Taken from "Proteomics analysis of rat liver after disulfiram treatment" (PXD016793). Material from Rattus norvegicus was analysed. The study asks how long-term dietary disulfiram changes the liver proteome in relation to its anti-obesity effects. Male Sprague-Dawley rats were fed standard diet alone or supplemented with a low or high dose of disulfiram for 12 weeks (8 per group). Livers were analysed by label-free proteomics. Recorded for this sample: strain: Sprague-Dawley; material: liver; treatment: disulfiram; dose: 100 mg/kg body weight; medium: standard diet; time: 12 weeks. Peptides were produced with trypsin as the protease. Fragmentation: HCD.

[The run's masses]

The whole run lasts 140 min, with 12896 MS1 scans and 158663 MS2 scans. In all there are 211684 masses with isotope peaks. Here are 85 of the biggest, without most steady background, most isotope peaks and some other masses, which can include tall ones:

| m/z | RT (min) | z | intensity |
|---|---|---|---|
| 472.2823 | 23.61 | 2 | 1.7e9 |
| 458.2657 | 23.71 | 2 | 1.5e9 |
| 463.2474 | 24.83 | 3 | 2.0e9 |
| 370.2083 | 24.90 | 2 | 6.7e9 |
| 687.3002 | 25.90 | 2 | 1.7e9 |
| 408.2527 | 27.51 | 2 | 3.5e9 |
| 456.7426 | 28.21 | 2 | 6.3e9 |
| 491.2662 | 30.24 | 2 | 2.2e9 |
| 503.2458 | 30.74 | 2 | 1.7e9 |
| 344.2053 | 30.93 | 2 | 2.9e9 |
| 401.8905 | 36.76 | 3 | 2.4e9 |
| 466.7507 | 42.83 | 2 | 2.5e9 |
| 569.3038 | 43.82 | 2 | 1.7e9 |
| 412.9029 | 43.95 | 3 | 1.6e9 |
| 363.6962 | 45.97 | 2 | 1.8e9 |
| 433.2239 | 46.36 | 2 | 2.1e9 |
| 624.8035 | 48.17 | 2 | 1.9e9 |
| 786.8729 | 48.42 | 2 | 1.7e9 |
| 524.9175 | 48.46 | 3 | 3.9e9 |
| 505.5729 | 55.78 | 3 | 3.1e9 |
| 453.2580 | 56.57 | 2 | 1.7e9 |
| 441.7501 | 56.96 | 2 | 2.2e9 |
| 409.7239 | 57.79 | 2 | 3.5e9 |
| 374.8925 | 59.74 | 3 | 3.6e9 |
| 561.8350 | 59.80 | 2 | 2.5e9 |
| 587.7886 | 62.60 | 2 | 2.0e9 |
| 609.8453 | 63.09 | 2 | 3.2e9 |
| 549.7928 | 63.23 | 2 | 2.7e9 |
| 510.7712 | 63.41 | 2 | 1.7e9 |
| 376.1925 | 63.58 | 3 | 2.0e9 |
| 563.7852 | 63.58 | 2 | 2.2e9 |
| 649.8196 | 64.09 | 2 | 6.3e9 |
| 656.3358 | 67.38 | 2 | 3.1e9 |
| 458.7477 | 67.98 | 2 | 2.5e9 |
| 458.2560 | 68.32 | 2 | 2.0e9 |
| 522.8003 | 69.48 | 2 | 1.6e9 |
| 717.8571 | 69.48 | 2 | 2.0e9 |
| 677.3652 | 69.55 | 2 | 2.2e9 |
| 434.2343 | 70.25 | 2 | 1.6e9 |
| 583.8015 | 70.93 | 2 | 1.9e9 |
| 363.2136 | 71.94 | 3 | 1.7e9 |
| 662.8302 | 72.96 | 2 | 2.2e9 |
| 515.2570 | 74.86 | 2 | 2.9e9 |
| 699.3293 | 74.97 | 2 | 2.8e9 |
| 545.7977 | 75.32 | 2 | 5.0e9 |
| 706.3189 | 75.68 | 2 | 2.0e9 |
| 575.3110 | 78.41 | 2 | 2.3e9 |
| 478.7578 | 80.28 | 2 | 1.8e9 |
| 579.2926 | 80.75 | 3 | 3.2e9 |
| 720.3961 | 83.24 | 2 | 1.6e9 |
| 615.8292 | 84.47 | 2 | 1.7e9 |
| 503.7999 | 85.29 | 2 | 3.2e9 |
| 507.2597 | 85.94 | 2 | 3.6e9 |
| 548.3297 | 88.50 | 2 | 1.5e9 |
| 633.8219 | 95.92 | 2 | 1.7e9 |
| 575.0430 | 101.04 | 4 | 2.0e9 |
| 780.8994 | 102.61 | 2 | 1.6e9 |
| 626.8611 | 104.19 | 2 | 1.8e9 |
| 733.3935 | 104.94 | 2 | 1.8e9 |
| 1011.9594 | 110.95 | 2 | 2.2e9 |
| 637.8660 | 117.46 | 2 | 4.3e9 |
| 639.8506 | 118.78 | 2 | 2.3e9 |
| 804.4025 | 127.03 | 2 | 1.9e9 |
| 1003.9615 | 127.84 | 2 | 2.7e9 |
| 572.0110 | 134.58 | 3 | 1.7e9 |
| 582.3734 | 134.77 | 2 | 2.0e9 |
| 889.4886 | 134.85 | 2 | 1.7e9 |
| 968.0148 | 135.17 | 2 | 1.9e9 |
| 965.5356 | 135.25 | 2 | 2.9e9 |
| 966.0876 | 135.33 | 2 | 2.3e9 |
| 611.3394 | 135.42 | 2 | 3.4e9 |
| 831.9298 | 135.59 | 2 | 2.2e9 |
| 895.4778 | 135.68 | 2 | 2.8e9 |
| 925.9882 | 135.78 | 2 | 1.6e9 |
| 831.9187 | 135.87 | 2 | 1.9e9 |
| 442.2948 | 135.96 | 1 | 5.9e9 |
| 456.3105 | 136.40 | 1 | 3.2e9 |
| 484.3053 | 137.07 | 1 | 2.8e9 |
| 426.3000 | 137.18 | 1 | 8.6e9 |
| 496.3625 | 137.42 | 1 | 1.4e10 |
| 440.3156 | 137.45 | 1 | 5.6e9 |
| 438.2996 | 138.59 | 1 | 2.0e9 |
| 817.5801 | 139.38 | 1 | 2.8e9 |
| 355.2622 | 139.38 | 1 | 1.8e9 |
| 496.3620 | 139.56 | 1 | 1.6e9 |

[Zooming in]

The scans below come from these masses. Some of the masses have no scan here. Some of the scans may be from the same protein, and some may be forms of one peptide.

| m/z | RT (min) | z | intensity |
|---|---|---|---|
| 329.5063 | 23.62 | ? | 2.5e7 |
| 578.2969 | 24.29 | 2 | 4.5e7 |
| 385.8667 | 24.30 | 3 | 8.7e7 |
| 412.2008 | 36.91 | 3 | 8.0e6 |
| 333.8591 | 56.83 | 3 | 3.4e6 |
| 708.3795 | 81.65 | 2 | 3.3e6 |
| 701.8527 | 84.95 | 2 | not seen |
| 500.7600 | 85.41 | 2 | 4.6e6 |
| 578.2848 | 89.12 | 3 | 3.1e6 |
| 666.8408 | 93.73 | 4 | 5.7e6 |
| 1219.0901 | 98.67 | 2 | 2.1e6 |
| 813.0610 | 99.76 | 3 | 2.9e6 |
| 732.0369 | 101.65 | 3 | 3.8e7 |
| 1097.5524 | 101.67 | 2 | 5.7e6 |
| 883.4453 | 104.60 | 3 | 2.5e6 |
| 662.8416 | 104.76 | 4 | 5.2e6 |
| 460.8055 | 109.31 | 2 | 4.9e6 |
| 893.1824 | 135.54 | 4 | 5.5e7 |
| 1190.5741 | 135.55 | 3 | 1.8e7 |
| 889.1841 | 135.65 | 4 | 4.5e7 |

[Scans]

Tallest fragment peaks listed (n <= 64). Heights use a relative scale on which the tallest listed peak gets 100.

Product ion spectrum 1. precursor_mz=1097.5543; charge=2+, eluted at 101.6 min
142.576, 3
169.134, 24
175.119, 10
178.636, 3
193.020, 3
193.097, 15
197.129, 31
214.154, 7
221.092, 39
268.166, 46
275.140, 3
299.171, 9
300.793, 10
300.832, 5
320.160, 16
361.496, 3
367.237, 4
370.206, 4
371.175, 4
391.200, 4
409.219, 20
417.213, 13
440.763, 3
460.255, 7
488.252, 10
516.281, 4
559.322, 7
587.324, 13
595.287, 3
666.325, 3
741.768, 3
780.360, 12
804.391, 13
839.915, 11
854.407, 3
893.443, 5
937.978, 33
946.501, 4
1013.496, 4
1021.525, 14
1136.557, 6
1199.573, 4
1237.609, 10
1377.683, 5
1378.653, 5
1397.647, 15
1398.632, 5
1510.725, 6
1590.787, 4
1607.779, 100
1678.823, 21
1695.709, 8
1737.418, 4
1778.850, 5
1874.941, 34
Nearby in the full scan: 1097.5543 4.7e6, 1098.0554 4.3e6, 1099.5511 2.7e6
Rank 1: GYVPVAPIC(cam)TDKINAADYAR
Estimated probability: 0.99
Source protein: Putative protein-lysine deacylase ABHD14B (Abhd14b, Q6DGG1)
Labelled peaks: 175.12 = y1 | 409.22 = y3 | 595.29 = y5 | 666.33 = y6 | 780.36 = y7 | 893.44 = y8 | 1021.53 = y9 | 1136.56 = y10 | 1237.61 = y11 | 1397.65 = y12 | 1510.73 = y13 | 1607.78 = y14 | 804.39 = y14^2+ | 1678.82 = y15 | 839.92 = y15^2+ | 1874.94 = y17 | 937.98 = y17^2+ | 221.09 = b2 | 320.16 = b3 | 417.21 = b4 | 516.28 = b5 | 587.32 = b6 | 1590.79 = y14-17 | 193.10 = a2 | 559.32 = a6 | 169.13 = VP-28 internal | 197.13 = VP internal | 268.17 = PVA internal | 299.17 = INA internal | 370.21 = INAA internal | 371.18 = PIC(cam) internal

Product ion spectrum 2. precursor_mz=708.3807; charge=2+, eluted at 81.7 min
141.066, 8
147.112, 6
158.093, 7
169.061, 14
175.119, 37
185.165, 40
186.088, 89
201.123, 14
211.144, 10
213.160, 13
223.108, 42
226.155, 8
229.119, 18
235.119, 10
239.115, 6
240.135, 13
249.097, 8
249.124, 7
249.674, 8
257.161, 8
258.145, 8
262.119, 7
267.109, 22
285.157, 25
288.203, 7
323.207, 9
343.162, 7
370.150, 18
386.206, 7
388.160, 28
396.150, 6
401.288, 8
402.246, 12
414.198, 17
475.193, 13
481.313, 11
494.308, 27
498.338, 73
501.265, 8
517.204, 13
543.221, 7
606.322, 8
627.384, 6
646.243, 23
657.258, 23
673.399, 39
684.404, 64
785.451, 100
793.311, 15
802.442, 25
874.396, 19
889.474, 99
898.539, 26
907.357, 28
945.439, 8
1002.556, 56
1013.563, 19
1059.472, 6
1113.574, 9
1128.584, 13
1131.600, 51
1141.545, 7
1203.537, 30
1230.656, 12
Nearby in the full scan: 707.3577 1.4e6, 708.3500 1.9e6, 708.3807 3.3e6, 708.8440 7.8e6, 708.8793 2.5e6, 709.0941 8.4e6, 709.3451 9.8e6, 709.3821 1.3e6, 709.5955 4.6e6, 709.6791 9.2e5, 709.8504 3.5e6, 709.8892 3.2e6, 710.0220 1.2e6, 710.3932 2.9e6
Rank 1: ANVELSEGTIQVR
Estimated probability: 0.99
Source protein: Putative protein-lysine deacylase ABHD14B (Abhd14b, Q6DGG1)
Labelled peaks: 175.12 = y1 | 402.25 = y3 | 673.40 = y6 | 802.44 = y7 | 889.47 = y8 | 1002.56 = y9 | 1131.60 = y10 | 186.09 = b2 | 285.16 = b3 | 414.20 = b4 | 169.06 = b2-17 | 158.09 = a2 | 257.16 = a3 | 386.21 = a4 | 343.16 = NVE internal

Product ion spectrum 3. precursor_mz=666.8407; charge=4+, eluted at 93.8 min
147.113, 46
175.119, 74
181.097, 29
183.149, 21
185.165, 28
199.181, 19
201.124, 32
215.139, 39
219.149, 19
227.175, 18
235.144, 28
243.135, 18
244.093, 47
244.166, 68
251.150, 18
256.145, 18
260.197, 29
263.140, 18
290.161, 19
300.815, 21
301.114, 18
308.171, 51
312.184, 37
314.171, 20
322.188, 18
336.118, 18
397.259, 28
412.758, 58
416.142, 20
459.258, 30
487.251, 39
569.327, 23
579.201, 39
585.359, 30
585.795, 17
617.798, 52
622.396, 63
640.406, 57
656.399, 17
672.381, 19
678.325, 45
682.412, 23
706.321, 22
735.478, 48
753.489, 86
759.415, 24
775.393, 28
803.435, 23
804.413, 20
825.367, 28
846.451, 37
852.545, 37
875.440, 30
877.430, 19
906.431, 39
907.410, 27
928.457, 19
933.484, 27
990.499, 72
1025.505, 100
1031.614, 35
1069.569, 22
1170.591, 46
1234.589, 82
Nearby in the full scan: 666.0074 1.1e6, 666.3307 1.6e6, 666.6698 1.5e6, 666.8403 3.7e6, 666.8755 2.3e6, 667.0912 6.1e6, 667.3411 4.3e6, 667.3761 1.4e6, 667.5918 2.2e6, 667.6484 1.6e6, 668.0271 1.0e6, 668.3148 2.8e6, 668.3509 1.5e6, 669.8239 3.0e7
Rank 1: VKTPTLIVYGDQDPM(ox)GSSSFQHLK
Estimated probability: 0.98
Source protein: Putative protein-lysine deacylase ABHD14B (Abhd14b, Q6DGG1)
Labelled peaks: 147.11 = y1 | 260.20 = y2 | 397.26 = y3 | 672.38 = y5 | 759.42 = y6 | 846.45 = y7 | 933.48 = y8 | 990.50 = y9 | 1234.59 = y11 | 617.80 = y11^2+ | 825.37 = y15^2+ | 640.41 = b6 | 753.49 = b7 | 852.55 = b8 | 1170.59 = y11-64 | 622.40 = b6-18 | 735.48 = b7-18 | 301.11 = GDQ internal | 336.12 = YGD internal | 416.14 = GDQD internal

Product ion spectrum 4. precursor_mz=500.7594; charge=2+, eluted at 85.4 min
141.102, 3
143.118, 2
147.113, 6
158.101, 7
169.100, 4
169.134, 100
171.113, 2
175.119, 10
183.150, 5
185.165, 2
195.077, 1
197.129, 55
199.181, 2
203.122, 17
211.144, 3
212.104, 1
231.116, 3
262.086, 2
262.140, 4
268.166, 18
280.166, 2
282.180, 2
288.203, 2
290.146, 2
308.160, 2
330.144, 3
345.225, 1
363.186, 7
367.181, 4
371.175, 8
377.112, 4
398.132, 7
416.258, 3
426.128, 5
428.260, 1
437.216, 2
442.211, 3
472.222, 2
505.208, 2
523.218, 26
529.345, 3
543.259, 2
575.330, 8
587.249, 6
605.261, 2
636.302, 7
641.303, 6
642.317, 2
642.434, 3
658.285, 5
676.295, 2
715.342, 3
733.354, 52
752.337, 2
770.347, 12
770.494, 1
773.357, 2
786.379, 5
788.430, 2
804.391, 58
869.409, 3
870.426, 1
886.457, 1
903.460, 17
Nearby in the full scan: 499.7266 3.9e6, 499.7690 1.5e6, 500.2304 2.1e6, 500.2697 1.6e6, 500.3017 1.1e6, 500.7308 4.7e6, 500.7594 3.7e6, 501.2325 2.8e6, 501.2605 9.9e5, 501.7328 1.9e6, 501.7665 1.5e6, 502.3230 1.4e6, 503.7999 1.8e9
Rank 1: PVAPIC(cam)TDK
Estimated probability: 0.99
Source protein: Putative protein-lysine deacylase ABHD14B (Abhd14b, Q6DGG1)
Labelled peaks: 147.11 = y1 | 262.14 = y2 | 363.19 = y3 | 523.22 = y4 | 636.30 = y5 | 733.35 = y6 | 367.18 = y6^2+ | 804.39 = y7 | 903.46 = y8 | 197.13 = b2 | 268.17 = b3 | 505.21 = y4-18 | 715.34 = y6-18 | 786.38 = y7-18 | 169.13 = a2 | 143.12 = VA-28 internal | 171.11 = VA internal | 183.15 = PI-28 internal | 211.14 = PI internal | 262.09 = C(cam)T internal | 282.18 = API internal | 371.18 = PIC(cam) internal | 377.11 = C(cam)TD internal | 442.21 = APIC(cam) internal | 472.22 = PIC(cam)T internal | 587.25 = PIC(cam)TD internal

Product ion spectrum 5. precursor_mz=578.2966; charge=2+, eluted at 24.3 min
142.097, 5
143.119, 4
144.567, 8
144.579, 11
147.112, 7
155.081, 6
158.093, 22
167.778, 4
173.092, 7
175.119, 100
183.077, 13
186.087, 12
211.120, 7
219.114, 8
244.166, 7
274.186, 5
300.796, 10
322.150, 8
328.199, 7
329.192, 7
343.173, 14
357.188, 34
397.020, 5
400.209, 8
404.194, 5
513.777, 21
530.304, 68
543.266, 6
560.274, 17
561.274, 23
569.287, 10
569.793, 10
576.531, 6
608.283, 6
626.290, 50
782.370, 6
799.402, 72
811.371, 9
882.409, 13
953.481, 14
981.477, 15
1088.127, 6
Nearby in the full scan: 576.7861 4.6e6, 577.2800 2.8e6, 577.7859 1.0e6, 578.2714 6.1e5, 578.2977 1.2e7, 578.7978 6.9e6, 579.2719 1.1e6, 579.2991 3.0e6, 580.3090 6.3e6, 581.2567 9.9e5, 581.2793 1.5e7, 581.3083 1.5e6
Rank 1: EARPGN(deam)GQAVR
Estimated probability: 0.99
Source protein: Putative protein-lysine deacylase ABHD14B (Abhd14b, Q6DGG1)
Labelled peaks: 175.12 = y1 | 274.19 = y2 | 530.30 = y5 | 799.40 = y8 | 400.21 = y8^2+ | 513.78 = y10^2+ | 357.19 = b3 | 626.29 = b6 | 811.37 = b8 | 882.41 = b9 | 981.48 = b10 | 158.09 = y1-17 | 328.20 = y3-17 | 343.17 = y7-17^2+ | 782.37 = y8-17 | 183.08 = b2-18 | 608.28 = b6-18 | 173.09 = a2 | 329.19 = a3 | 953.48 = a10 | 569.29 = p-18^2+ | 155.08 = PG internal | 186.09 = GQ internal | 569.79 = p-18^2+ isotope

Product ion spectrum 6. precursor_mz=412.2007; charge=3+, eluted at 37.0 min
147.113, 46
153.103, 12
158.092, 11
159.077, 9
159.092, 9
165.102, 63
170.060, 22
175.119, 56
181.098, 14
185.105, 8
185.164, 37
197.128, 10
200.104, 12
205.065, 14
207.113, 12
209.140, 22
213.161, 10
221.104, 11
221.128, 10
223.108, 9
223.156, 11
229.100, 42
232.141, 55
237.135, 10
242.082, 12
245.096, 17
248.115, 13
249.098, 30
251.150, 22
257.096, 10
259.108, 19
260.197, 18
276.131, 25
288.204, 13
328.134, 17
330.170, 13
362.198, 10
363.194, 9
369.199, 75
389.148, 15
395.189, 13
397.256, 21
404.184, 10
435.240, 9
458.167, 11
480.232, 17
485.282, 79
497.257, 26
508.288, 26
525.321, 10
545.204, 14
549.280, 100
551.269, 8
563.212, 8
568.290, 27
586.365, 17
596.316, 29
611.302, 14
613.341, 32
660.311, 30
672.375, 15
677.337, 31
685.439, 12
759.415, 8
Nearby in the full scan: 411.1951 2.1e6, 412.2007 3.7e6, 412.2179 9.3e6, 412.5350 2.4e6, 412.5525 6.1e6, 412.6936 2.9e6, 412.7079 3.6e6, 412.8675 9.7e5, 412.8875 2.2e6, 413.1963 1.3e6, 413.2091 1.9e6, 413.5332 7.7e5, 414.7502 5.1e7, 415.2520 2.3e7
Relative to scan 3, the neutral mass is about 1429.75 Da lighter. Shared peaks include that scan's y1, y2, y3, y5 and y6.
Rank 1: PM(ox)GSSSFQHLK
Estimated probability: 0.80
Lower-ranked matches: P(ox)MGSSSFQHLK, probability 0.10
Localization is not certain.
Source protein: Putative protein-lysine deacylase ABHD14B (Abhd14b, Q6DGG1)
Labelled peaks under the best match: 147.11 = y1 | 260.20 = y2 | 397.26 = y3 | 525.32 = y4 | 672.38 = y5 | 759.42 = y6 | 245.10 = b2 | 389.15 = b4 | 563.21 = b6 | 508.29 = y4-17 | 181.10 = b2-64 | 458.17 = b5-18 | 545.20 = b6-18

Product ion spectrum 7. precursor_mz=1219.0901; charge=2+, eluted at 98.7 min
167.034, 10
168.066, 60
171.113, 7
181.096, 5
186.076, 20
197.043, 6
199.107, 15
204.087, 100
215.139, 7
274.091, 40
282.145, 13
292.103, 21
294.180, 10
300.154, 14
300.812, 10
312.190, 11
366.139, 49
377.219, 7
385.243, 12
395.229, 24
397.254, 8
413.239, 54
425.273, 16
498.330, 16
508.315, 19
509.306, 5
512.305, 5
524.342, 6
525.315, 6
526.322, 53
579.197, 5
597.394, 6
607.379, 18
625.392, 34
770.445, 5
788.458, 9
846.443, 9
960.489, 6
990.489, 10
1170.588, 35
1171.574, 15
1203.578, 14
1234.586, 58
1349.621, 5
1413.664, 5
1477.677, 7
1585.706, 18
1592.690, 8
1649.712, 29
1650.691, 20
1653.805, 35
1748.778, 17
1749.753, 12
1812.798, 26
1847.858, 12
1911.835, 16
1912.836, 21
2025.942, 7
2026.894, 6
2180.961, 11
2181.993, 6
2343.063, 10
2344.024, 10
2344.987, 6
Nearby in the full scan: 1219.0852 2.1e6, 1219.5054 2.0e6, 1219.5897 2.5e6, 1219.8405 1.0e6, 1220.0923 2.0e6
Against scan 3, the neutral mass is about 227.17 Da lighter. The peaks in common include that scan's y3, y7, y9 and y11. Shifted by that mass: that scan's b6 to 413.24 (b4 here), b7 to 526.32 (b5 here), b8 to 625.39 (b6 here).
Rank 1: TPTLIVYGDQDPM(ox)GSSSFQHLK
Estimated probability: 0.99
Source protein: Putative protein-lysine deacylase ABHD14B (Abhd14b, Q6DGG1)
Labelled peaks: 397.25 = y3 | 525.32 = y4 | 846.44 = y7 | 990.49 = y9 | 1234.59 = y11 | 1349.62 = y12 | 1477.68 = y13 | 1592.69 = y14 | 1649.71 = y15 | 1812.80 = y16 | 1911.84 = y17 | 199.11 = b2 | 300.15 = b3 | 413.24 = b4 | 526.32 = b5 | 625.39 = b6 | 788.46 = b7 | 960.49 = b9 | 1203.58 = b11 | 1912.84 = b18 | 1170.59 = y11-64 | 1413.66 = y13-64 | 1847.86 = y17-64 | 181.10 = b2-18 | 282.15 = b3-18 | 395.23 = b4-18 | 508.32 = b5-18 | 607.38 = b6-18 | 770.45 = b7-18 | 1748.78 = b17-17 | 171.11 = a2 | 385.24 = a4 | 498.33 = a5 | 597.39 = a6 | 215.14 = TL internal | 294.18 = PTL-18 internal | 312.19 = PTL internal | 425.27 = PTLI internal | 524.34 = PTLIV internal

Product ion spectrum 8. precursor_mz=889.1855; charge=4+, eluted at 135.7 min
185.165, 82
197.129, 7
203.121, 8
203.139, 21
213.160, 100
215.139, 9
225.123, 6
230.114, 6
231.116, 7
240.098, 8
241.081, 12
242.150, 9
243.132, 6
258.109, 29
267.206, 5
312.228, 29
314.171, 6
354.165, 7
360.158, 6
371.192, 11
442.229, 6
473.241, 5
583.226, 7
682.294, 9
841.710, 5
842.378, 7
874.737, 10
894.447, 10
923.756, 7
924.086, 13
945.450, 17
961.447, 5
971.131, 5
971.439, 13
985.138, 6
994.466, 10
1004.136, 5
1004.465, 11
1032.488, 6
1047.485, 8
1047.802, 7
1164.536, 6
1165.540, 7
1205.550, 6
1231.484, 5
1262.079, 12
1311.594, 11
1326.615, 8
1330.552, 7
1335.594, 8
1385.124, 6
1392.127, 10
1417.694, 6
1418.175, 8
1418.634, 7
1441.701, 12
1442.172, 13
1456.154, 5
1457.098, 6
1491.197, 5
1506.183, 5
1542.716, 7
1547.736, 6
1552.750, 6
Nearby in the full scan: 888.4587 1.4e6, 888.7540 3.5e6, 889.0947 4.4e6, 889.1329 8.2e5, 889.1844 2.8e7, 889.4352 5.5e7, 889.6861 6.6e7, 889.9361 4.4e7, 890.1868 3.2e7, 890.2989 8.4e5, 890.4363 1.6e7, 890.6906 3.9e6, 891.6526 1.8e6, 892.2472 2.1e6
Rank 1: VLVMEGAGHPC(cam)YLDKPDEWHTGLLDFLQELA
Estimated probability: 0.90
Source protein: Putative protein-lysine deacylase ABHD14B (Abhd14b, Q6DGG1)
Labelled peaks: 203.14 = y2 | 213.16 = b2 | 312.23 = b3 | 894.45 = b9 | 1542.72 = b14 | 1417.69 = b25^2+ | 945.45 = b25^3+ | 1491.20 = b26^2+ | 994.47 = b26^3+ | 1547.74 = b27^2+ | 314.17 = y3-18 | 442.23 = y4-18 | 185.17 = a2 | 203.12 = VM-28 internal | 215.14 = EL-28 internal | 225.12 = EL-18 internal | 230.11 = QE-28 internal | 231.12 = VM internal | 240.10 = QE-18 internal | 242.15 = LQ internal | 243.13 = EL internal | 258.11 = QE internal | 360.16 = VME internal | 371.19 = LQE internal | 473.24 = LVME internal

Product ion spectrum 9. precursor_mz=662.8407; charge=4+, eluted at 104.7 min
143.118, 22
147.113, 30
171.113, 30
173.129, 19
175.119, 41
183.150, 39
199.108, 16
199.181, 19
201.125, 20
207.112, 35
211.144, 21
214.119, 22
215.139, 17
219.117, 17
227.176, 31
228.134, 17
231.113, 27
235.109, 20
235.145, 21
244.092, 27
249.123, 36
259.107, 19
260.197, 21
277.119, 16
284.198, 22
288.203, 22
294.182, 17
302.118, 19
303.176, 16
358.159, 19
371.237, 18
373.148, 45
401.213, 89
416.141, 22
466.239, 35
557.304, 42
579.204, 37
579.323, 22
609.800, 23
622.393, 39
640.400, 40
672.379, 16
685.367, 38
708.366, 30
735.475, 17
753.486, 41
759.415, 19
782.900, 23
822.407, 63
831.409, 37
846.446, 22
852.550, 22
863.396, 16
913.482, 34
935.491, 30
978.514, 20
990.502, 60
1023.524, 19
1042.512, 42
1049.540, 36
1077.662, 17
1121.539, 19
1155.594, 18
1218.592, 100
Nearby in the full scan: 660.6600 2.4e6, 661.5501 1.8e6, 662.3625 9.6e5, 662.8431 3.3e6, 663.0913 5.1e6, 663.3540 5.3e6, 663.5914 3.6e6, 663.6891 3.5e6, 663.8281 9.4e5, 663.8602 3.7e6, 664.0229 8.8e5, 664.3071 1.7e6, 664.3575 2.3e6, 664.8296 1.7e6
Against scan 3, the neutral mass is about 16.00 Da lighter. Recurring here: scan 3's b7, b8, y1, y2, y5, y6, y7 and y9. Moved by the same mass, divided by the ion's charge: that scan's y11 to 1218.59, y11^2+ to 609.80.
Rank 1: VKTPTLIVYGDQDPMGSSSFQHLK
Estimated probability: 0.90
Source protein: Putative protein-lysine deacylase ABHD14B (Abhd14b, Q6DGG1)
Labelled peaks: 147.11 = y1 | 260.20 = y2 | 672.38 = y5 | 759.42 = y6 | 846.45 = y7 | 990.50 = y9 | 1121.54 = y10 | 1218.59 = y11 | 609.80 = y11^2+ | 640.40 = b6 | 753.49 = b7 | 852.55 = b8 | 211.14 = b2-17 | 622.39 = b6-18 | 735.48 = b7-18 | 416.14 = GDQD internal
Likely interfering peptide: EFNLNELYQR/2 at m/z 663.33, with 175.12 = y1 | 277.12 = b2 | 303.18 = y2 | 466.24 = y3 | 579.32 = y4 | 708.37 = y5 | 822.41 = y6 | 935.49 = y7 | 1049.54 = y8

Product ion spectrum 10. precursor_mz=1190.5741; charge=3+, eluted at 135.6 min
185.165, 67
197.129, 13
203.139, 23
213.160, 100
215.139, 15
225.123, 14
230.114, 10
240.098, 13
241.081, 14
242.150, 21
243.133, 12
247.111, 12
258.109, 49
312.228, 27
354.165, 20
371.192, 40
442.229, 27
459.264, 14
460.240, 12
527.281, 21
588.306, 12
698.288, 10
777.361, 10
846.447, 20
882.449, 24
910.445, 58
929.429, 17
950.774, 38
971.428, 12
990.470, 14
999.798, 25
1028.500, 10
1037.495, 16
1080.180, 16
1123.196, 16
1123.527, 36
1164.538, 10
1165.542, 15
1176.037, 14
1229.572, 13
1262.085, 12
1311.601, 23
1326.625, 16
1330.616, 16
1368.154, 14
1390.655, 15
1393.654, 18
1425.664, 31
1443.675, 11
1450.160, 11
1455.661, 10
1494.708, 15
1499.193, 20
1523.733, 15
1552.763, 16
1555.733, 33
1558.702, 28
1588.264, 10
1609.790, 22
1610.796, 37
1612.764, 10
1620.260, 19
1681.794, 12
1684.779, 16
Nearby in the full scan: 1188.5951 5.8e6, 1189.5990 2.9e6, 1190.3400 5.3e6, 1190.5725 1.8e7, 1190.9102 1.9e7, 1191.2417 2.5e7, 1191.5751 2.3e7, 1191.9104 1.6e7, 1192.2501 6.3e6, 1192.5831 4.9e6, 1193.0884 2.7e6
Against scan 8, the neutral mass is about 15.99 Da heavier. The peaks in common include scan 8's b2, b3 and y2. Shifted by that mass, divided by the ion's charge: that scan's b9 to 910.45, b14 to 1558.70, b25^2+ to 1425.66, b26^2+ to 1499.19, b27^2+ to 1555.73.
Rank 1: VLVM(ox)EGAGHPC(cam)YLDKPDEWHTGLLDFLQELA
Estimated probability: 0.99
Source protein: Putative protein-lysine deacylase ABHD14B (Abhd14b, Q6DGG1)
Labelled peaks: 203.14 = y2 | 460.24 = y4 | 213.16 = b2 | 312.23 = b3 | 459.26 = b4 | 588.31 = b5 | 910.45 = b9 | 1443.68 = b13 | 1558.70 = b14 | 1176.04 = b20^2+ | 1311.60 = b23^2+ | 1368.15 = b24^2+ | 1425.66 = b25^2+ | 1499.19 = b26^2+ | 1555.73 = b27^2+ | 442.23 = y4-18 | 1390.66 = y23-17^2+ | 846.45 = b9-64 | 1494.71 = b14-64 | 185.17 = a2 | 882.45 = a9 | 215.14 = EL-28 internal | 225.12 = EL-18 internal | 230.11 = QE-28 internal | 240.10 = QE-18 internal | 242.15 = LQ internal | 243.13 = EL internal | 247.11 = VM(ox) internal | 258.11 = QE internal | 371.19 = LQE internal | 777.36 = PC(cam)YLDK internal

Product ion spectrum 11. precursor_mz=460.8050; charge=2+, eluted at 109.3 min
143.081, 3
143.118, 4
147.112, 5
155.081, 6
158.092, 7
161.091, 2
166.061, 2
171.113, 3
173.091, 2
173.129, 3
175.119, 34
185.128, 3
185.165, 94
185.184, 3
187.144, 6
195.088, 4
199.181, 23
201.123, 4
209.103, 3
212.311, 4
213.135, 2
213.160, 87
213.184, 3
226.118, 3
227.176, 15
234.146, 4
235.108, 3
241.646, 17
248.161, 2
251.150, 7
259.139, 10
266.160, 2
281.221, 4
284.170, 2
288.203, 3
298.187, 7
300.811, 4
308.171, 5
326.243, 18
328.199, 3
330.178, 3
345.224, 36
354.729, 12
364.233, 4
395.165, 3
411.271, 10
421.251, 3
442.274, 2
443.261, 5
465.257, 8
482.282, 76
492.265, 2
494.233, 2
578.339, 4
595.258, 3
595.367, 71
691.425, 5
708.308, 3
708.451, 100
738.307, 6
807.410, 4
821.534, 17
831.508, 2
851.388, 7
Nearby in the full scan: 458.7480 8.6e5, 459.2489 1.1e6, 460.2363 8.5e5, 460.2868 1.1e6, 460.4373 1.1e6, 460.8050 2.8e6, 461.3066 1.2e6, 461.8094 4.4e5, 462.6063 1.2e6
Rank 1: VLLLHGIR
Estimated probability: 0.99
Source protein: Putative protein-lysine deacylase ABHD14B (Abhd14b, Q6DGG1)
Labelled peaks: 175.12 = y1 | 288.20 = y2 | 345.22 = y3 | 482.28 = y4 | 241.65 = y4^2+ | 595.37 = y5 | 298.19 = y5^2+ | 708.45 = y6 | 354.73 = y6^2+ | 821.53 = y7 | 411.27 = y7^2+ | 213.16 = b2 | 326.24 = b3 | 158.09 = y1-17 | 328.20 = y3-17 | 465.26 = y4-17 | 578.34 = y5-17 | 691.43 = y6-17 | 185.17 = a2 | 143.12 = GI-28 internal | 171.11 = GI internal | 195.09 = HG internal | 199.18 = LL-28 internal | 227.18 = LL internal | 251.15 = LH internal | 308.17 = LHG internal | 364.23 = LLH internal

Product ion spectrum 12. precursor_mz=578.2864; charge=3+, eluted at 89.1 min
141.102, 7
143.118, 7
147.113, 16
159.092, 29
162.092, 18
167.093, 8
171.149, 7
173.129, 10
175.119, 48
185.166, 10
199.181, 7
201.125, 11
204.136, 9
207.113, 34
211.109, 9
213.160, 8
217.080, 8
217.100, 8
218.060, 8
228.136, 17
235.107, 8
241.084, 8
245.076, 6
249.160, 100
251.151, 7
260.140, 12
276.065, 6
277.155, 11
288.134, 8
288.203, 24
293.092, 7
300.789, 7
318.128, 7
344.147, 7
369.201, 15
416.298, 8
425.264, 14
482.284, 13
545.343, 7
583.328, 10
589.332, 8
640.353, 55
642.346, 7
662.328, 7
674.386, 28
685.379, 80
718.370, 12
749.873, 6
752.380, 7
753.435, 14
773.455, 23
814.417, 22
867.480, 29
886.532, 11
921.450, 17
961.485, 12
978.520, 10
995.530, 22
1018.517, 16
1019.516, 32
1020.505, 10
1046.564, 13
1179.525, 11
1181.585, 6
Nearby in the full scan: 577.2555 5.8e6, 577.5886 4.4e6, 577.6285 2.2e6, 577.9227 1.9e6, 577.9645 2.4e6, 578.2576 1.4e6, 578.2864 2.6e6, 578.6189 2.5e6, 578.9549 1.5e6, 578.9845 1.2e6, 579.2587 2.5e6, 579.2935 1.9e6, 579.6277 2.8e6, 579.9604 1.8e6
Rank 1: FSSETWQNLGTLH(cam)R
Estimated probability: 0.90
Source protein: Putative protein-lysine deacylase ABHD14B (Abhd14b, Q6DGG1)
Labelled peaks: 175.12 = y1 | 369.20 = y2 | 482.28 = y3 | 583.33 = y4 | 640.35 = y5 | 753.44 = y6 | 867.48 = y7 | 995.53 = y8 | 749.87 = y12^2+ | 235.11 = b2 | 978.52 = y8-17 | 217.10 = b2-18 | 207.11 = a2 | 318.13 = SET internal | 159.09 = imm(W)

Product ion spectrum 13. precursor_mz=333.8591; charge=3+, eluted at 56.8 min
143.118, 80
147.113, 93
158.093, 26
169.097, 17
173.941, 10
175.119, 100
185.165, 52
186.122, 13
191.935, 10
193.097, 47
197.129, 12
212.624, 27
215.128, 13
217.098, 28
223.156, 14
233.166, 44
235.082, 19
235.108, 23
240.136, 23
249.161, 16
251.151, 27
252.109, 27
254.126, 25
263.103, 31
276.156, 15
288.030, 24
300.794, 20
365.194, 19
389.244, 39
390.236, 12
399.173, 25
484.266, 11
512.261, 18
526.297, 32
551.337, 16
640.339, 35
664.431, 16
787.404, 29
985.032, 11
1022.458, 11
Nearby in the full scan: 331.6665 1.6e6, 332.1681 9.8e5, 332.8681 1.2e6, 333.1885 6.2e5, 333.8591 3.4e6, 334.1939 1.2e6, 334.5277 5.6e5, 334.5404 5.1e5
Rank 1: VLFNHLEK
Estimated probability: 0.99
Source protein: RNA polymerase II-associated protein 3 (Rpap3, Q68FQ7)
Labelled peaks: 147.11 = y1 | 276.16 = y2 | 389.24 = y3 | 526.30 = y4 | 640.34 = y5 | 787.40 = y6 | 185.17 = a2 | 365.19 = NHL internal | 512.26 = LFNH internal

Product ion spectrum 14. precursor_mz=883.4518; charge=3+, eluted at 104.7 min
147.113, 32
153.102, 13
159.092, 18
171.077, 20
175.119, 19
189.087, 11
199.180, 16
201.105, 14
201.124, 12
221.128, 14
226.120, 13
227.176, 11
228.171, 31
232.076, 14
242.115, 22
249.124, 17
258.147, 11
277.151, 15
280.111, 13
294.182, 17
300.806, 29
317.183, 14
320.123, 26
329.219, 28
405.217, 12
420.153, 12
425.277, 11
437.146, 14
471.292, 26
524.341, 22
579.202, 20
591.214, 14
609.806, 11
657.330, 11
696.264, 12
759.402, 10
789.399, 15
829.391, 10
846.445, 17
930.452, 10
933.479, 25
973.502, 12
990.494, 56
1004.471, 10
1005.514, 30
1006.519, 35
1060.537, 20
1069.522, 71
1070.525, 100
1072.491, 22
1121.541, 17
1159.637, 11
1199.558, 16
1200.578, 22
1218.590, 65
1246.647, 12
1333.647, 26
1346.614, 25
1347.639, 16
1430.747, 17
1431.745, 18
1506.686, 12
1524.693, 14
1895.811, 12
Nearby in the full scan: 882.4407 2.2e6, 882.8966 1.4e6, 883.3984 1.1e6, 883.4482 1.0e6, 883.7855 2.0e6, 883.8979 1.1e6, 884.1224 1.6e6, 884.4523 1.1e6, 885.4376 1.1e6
Same neutral mass as scan 9, in a different charge state and at about the same time. The peaks in common include scan 9's y1, y7, y9, y10, y11 and y11^2+.
Rank 1: VKTPTLIVYGDQDPMGSSSFQHLK
Estimated probability: 0.90
Source protein: Putative protein-lysine deacylase ABHD14B (Abhd14b, Q6DGG1)
Labelled peaks: 147.11 = y1 | 846.45 = y7 | 933.48 = y8 | 990.49 = y9 | 1121.54 = y10 | 1218.59 = y11 | 609.81 = y11^2+ | 228.17 = b2 | 329.22 = b3 | 1430.75 = b13 | 1200.58 = y11-18 | 425.28 = PTLI internal | 524.34 = PTLIV internal | 1431.75 = b13 isotope

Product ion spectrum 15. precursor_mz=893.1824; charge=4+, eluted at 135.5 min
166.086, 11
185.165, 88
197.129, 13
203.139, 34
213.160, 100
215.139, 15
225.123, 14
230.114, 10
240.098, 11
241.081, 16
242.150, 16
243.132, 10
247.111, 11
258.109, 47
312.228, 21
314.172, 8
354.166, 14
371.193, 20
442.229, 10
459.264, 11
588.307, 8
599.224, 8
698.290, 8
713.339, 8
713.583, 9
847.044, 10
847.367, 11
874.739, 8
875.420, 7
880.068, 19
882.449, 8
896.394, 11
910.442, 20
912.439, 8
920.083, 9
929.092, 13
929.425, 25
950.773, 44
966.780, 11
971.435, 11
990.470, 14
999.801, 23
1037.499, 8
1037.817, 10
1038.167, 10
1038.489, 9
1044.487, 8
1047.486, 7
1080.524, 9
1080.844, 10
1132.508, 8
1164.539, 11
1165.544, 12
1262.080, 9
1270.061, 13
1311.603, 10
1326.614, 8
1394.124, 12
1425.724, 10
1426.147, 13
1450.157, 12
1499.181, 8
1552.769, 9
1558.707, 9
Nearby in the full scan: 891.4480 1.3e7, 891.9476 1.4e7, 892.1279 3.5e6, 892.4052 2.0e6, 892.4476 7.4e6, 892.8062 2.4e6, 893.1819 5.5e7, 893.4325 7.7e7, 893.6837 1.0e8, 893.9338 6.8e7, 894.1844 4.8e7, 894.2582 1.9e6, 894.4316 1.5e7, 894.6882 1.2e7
Same neutral mass as scan 10, at another charge and at about the same time. Shared peaks include that scan's b3, b4, b5, b9, b14, b23^2+, b26^2+ and y2.
Rank 1: VLVM(ox)EGAGHPC(cam)YLDKPDEWHTGLLDFLQELA
Estimated probability: 0.90
Source protein: Putative protein-lysine deacylase ABHD14B (Abhd14b, Q6DGG1)
Labelled peaks: 203.14 = y2 | 1037.82 = y27^3+ | 213.16 = b2 | 312.23 = b3 | 459.26 = b4 | 588.31 = b5 | 910.44 = b9 | 1558.71 = b14 | 1311.60 = b23^2+ | 874.74 = b23^3+ | 912.44 = b24^3+ | 950.77 = b25^3+ | 1499.18 = b26^2+ | 999.80 = b26^3+ | 1037.50 = b27^3+ | 314.17 = y3-18 | 442.23 = y4-18 | 713.34 = b13-18^2+ | 185.17 = a2 | 882.45 = a9 | 215.14 = EL-28 internal | 225.12 = EL-18 internal | 230.11 = QE-28 internal | 240.10 = QE-18 internal | 242.15 = LQ internal | 243.13 = EL internal | 247.11 = VM(ox) internal | 258.11 = QE internal | 371.19 = LQE internal

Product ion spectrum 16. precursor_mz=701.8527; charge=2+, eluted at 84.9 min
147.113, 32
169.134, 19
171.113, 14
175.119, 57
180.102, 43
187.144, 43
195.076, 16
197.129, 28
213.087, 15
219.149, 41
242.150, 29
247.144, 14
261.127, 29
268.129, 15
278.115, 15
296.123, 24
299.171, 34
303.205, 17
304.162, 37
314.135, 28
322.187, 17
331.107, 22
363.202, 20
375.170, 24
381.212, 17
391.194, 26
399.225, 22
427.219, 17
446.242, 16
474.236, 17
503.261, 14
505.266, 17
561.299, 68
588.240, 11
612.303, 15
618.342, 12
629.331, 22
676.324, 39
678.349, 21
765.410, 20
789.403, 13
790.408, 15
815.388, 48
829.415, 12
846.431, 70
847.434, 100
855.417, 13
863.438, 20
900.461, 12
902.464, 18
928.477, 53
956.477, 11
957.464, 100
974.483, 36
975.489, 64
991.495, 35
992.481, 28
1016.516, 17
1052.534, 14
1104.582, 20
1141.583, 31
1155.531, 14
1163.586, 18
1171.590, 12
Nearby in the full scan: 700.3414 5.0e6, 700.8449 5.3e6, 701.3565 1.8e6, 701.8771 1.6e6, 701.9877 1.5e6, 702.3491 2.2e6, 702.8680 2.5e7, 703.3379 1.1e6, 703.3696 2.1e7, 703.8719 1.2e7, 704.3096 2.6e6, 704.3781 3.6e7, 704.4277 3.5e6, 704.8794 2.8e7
Rank 1: LM(ox)LENDKPAAER
Estimated probability: 0.55
Lower-ranked matches: IM(ox)NVIGEPIDER as its M+1 isotope, probability 0.20
More than one sequence is compatible with the scan.
Source protein: U3 small nucleolar RNA-associated protein 18 homolog (Utp18, A0A8I5ZPJ9), if the peptide is right
Labelled peaks under the best match: 175.12 = y1 | 304.16 = y2 | 446.24 = y4 | 900.46 = y8 | 261.13 = b2 | 503.26 = b4 | 957.46 = b8 | 197.13 = b2-64

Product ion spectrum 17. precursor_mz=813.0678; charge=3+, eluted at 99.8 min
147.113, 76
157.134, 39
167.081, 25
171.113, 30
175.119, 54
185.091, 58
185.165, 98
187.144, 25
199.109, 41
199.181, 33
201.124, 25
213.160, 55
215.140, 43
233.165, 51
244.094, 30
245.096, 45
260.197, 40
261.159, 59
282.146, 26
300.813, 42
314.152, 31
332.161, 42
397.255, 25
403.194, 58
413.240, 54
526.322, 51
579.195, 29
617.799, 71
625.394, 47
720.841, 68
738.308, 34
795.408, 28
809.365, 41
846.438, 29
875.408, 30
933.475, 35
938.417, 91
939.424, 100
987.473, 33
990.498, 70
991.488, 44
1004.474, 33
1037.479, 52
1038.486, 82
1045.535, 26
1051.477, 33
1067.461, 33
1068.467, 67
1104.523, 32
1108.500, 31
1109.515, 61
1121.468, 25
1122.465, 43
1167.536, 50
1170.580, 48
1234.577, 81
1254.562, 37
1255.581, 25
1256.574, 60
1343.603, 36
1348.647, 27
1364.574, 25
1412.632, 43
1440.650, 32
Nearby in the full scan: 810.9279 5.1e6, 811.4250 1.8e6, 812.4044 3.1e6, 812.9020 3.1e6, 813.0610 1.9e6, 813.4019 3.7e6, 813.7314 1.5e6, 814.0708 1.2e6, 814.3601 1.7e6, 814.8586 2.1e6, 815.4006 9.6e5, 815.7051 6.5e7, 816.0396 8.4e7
Same neutral mass as scan 7, in a different charge state. Recurring here: scan 7's b2, b4, b5, b6, y3, y7, y9 and y11.
Rank 1: TPTLIVYGDQDPM(ox)GSSSFQHLK
Estimated probability: 0.90
Source protein: Putative protein-lysine deacylase ABHD14B (Abhd14b, Q6DGG1)
Labelled peaks: 147.11 = y1 | 260.20 = y2 | 397.26 = y3 | 846.44 = y7 | 933.48 = y8 | 990.50 = y9 | 1234.58 = y11 | 617.80 = y11^2+ | 199.11 = b2 | 413.24 = b4 | 526.32 = b5 | 625.39 = b6 | 1004.47 = y18-17^2+ | 282.15 = b3-18 | 171.11 = a2

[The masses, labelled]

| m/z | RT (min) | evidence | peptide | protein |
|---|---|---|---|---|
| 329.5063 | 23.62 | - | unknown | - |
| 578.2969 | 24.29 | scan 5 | EARPGN(deam)GQAVR | Abhd14b |
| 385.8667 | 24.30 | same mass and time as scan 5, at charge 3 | EARPGN(deam)GQAVR | Abhd14b |
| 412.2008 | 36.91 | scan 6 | PM(ox)GSSSFQHLK (site uncertain) | Abhd14b |
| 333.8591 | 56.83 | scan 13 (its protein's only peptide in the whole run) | VLFNHLEK | Rpap3 (rests on one peptide) |
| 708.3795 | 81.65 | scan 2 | ANVELSEGTIQVR | Abhd14b |
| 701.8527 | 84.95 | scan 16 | LM(ox)LENDKPAAER (uncertain) | Utp18, if the peptide is right |
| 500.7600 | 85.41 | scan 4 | PVAPIC(cam)TDK | Abhd14b |
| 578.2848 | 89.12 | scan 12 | FSSETWQNLGTLH(cam)R | Abhd14b |
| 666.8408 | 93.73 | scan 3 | VKTPTLIVYGDQDPM(ox)GSSSFQHLK | Abhd14b |
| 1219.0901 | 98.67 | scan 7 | TPTLIVYGDQDPM(ox)GSSSFQHLK | Abhd14b |
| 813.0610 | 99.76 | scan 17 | TPTLIVYGDQDPM(ox)GSSSFQHLK | Abhd14b |
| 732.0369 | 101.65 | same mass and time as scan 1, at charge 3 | GYVPVAPIC(cam)TDKINAADYAR | Abhd14b |
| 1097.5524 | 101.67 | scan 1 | GYVPVAPIC(cam)TDKINAADYAR | Abhd14b |
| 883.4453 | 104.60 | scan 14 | VKTPTLIVYGDQDPMGSSSFQHLK | Abhd14b |
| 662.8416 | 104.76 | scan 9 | VKTPTLIVYGDQDPMGSSSFQHLK | Abhd14b |
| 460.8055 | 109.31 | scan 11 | VLLLHGIR | Abhd14b |
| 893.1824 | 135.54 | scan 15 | VLVM(ox)EGAGHPC(cam)YLDKPDEWHTGLLDFLQELA | Abhd14b |
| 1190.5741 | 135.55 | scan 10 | VLVM(ox)EGAGHPC(cam)YLDKPDEWHTGLLDFLQELA | Abhd14b |
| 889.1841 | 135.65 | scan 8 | VLVMEGAGHPC(cam)YLDKPDEWHTGLLDFLQELA | Abhd14b |

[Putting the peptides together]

- Scans 1, 2, 3, 4, 5, 6, 7, 8, 9, 10, 11, 12, 14, 15 and 17: 10 peptides of Putative protein-lysine deacylase ABHD14B (Abhd14b, Q6DGG1). These scans cover residues 2-14, 22-32, 35-56, 130-173 and 180-210 of its 210 residues.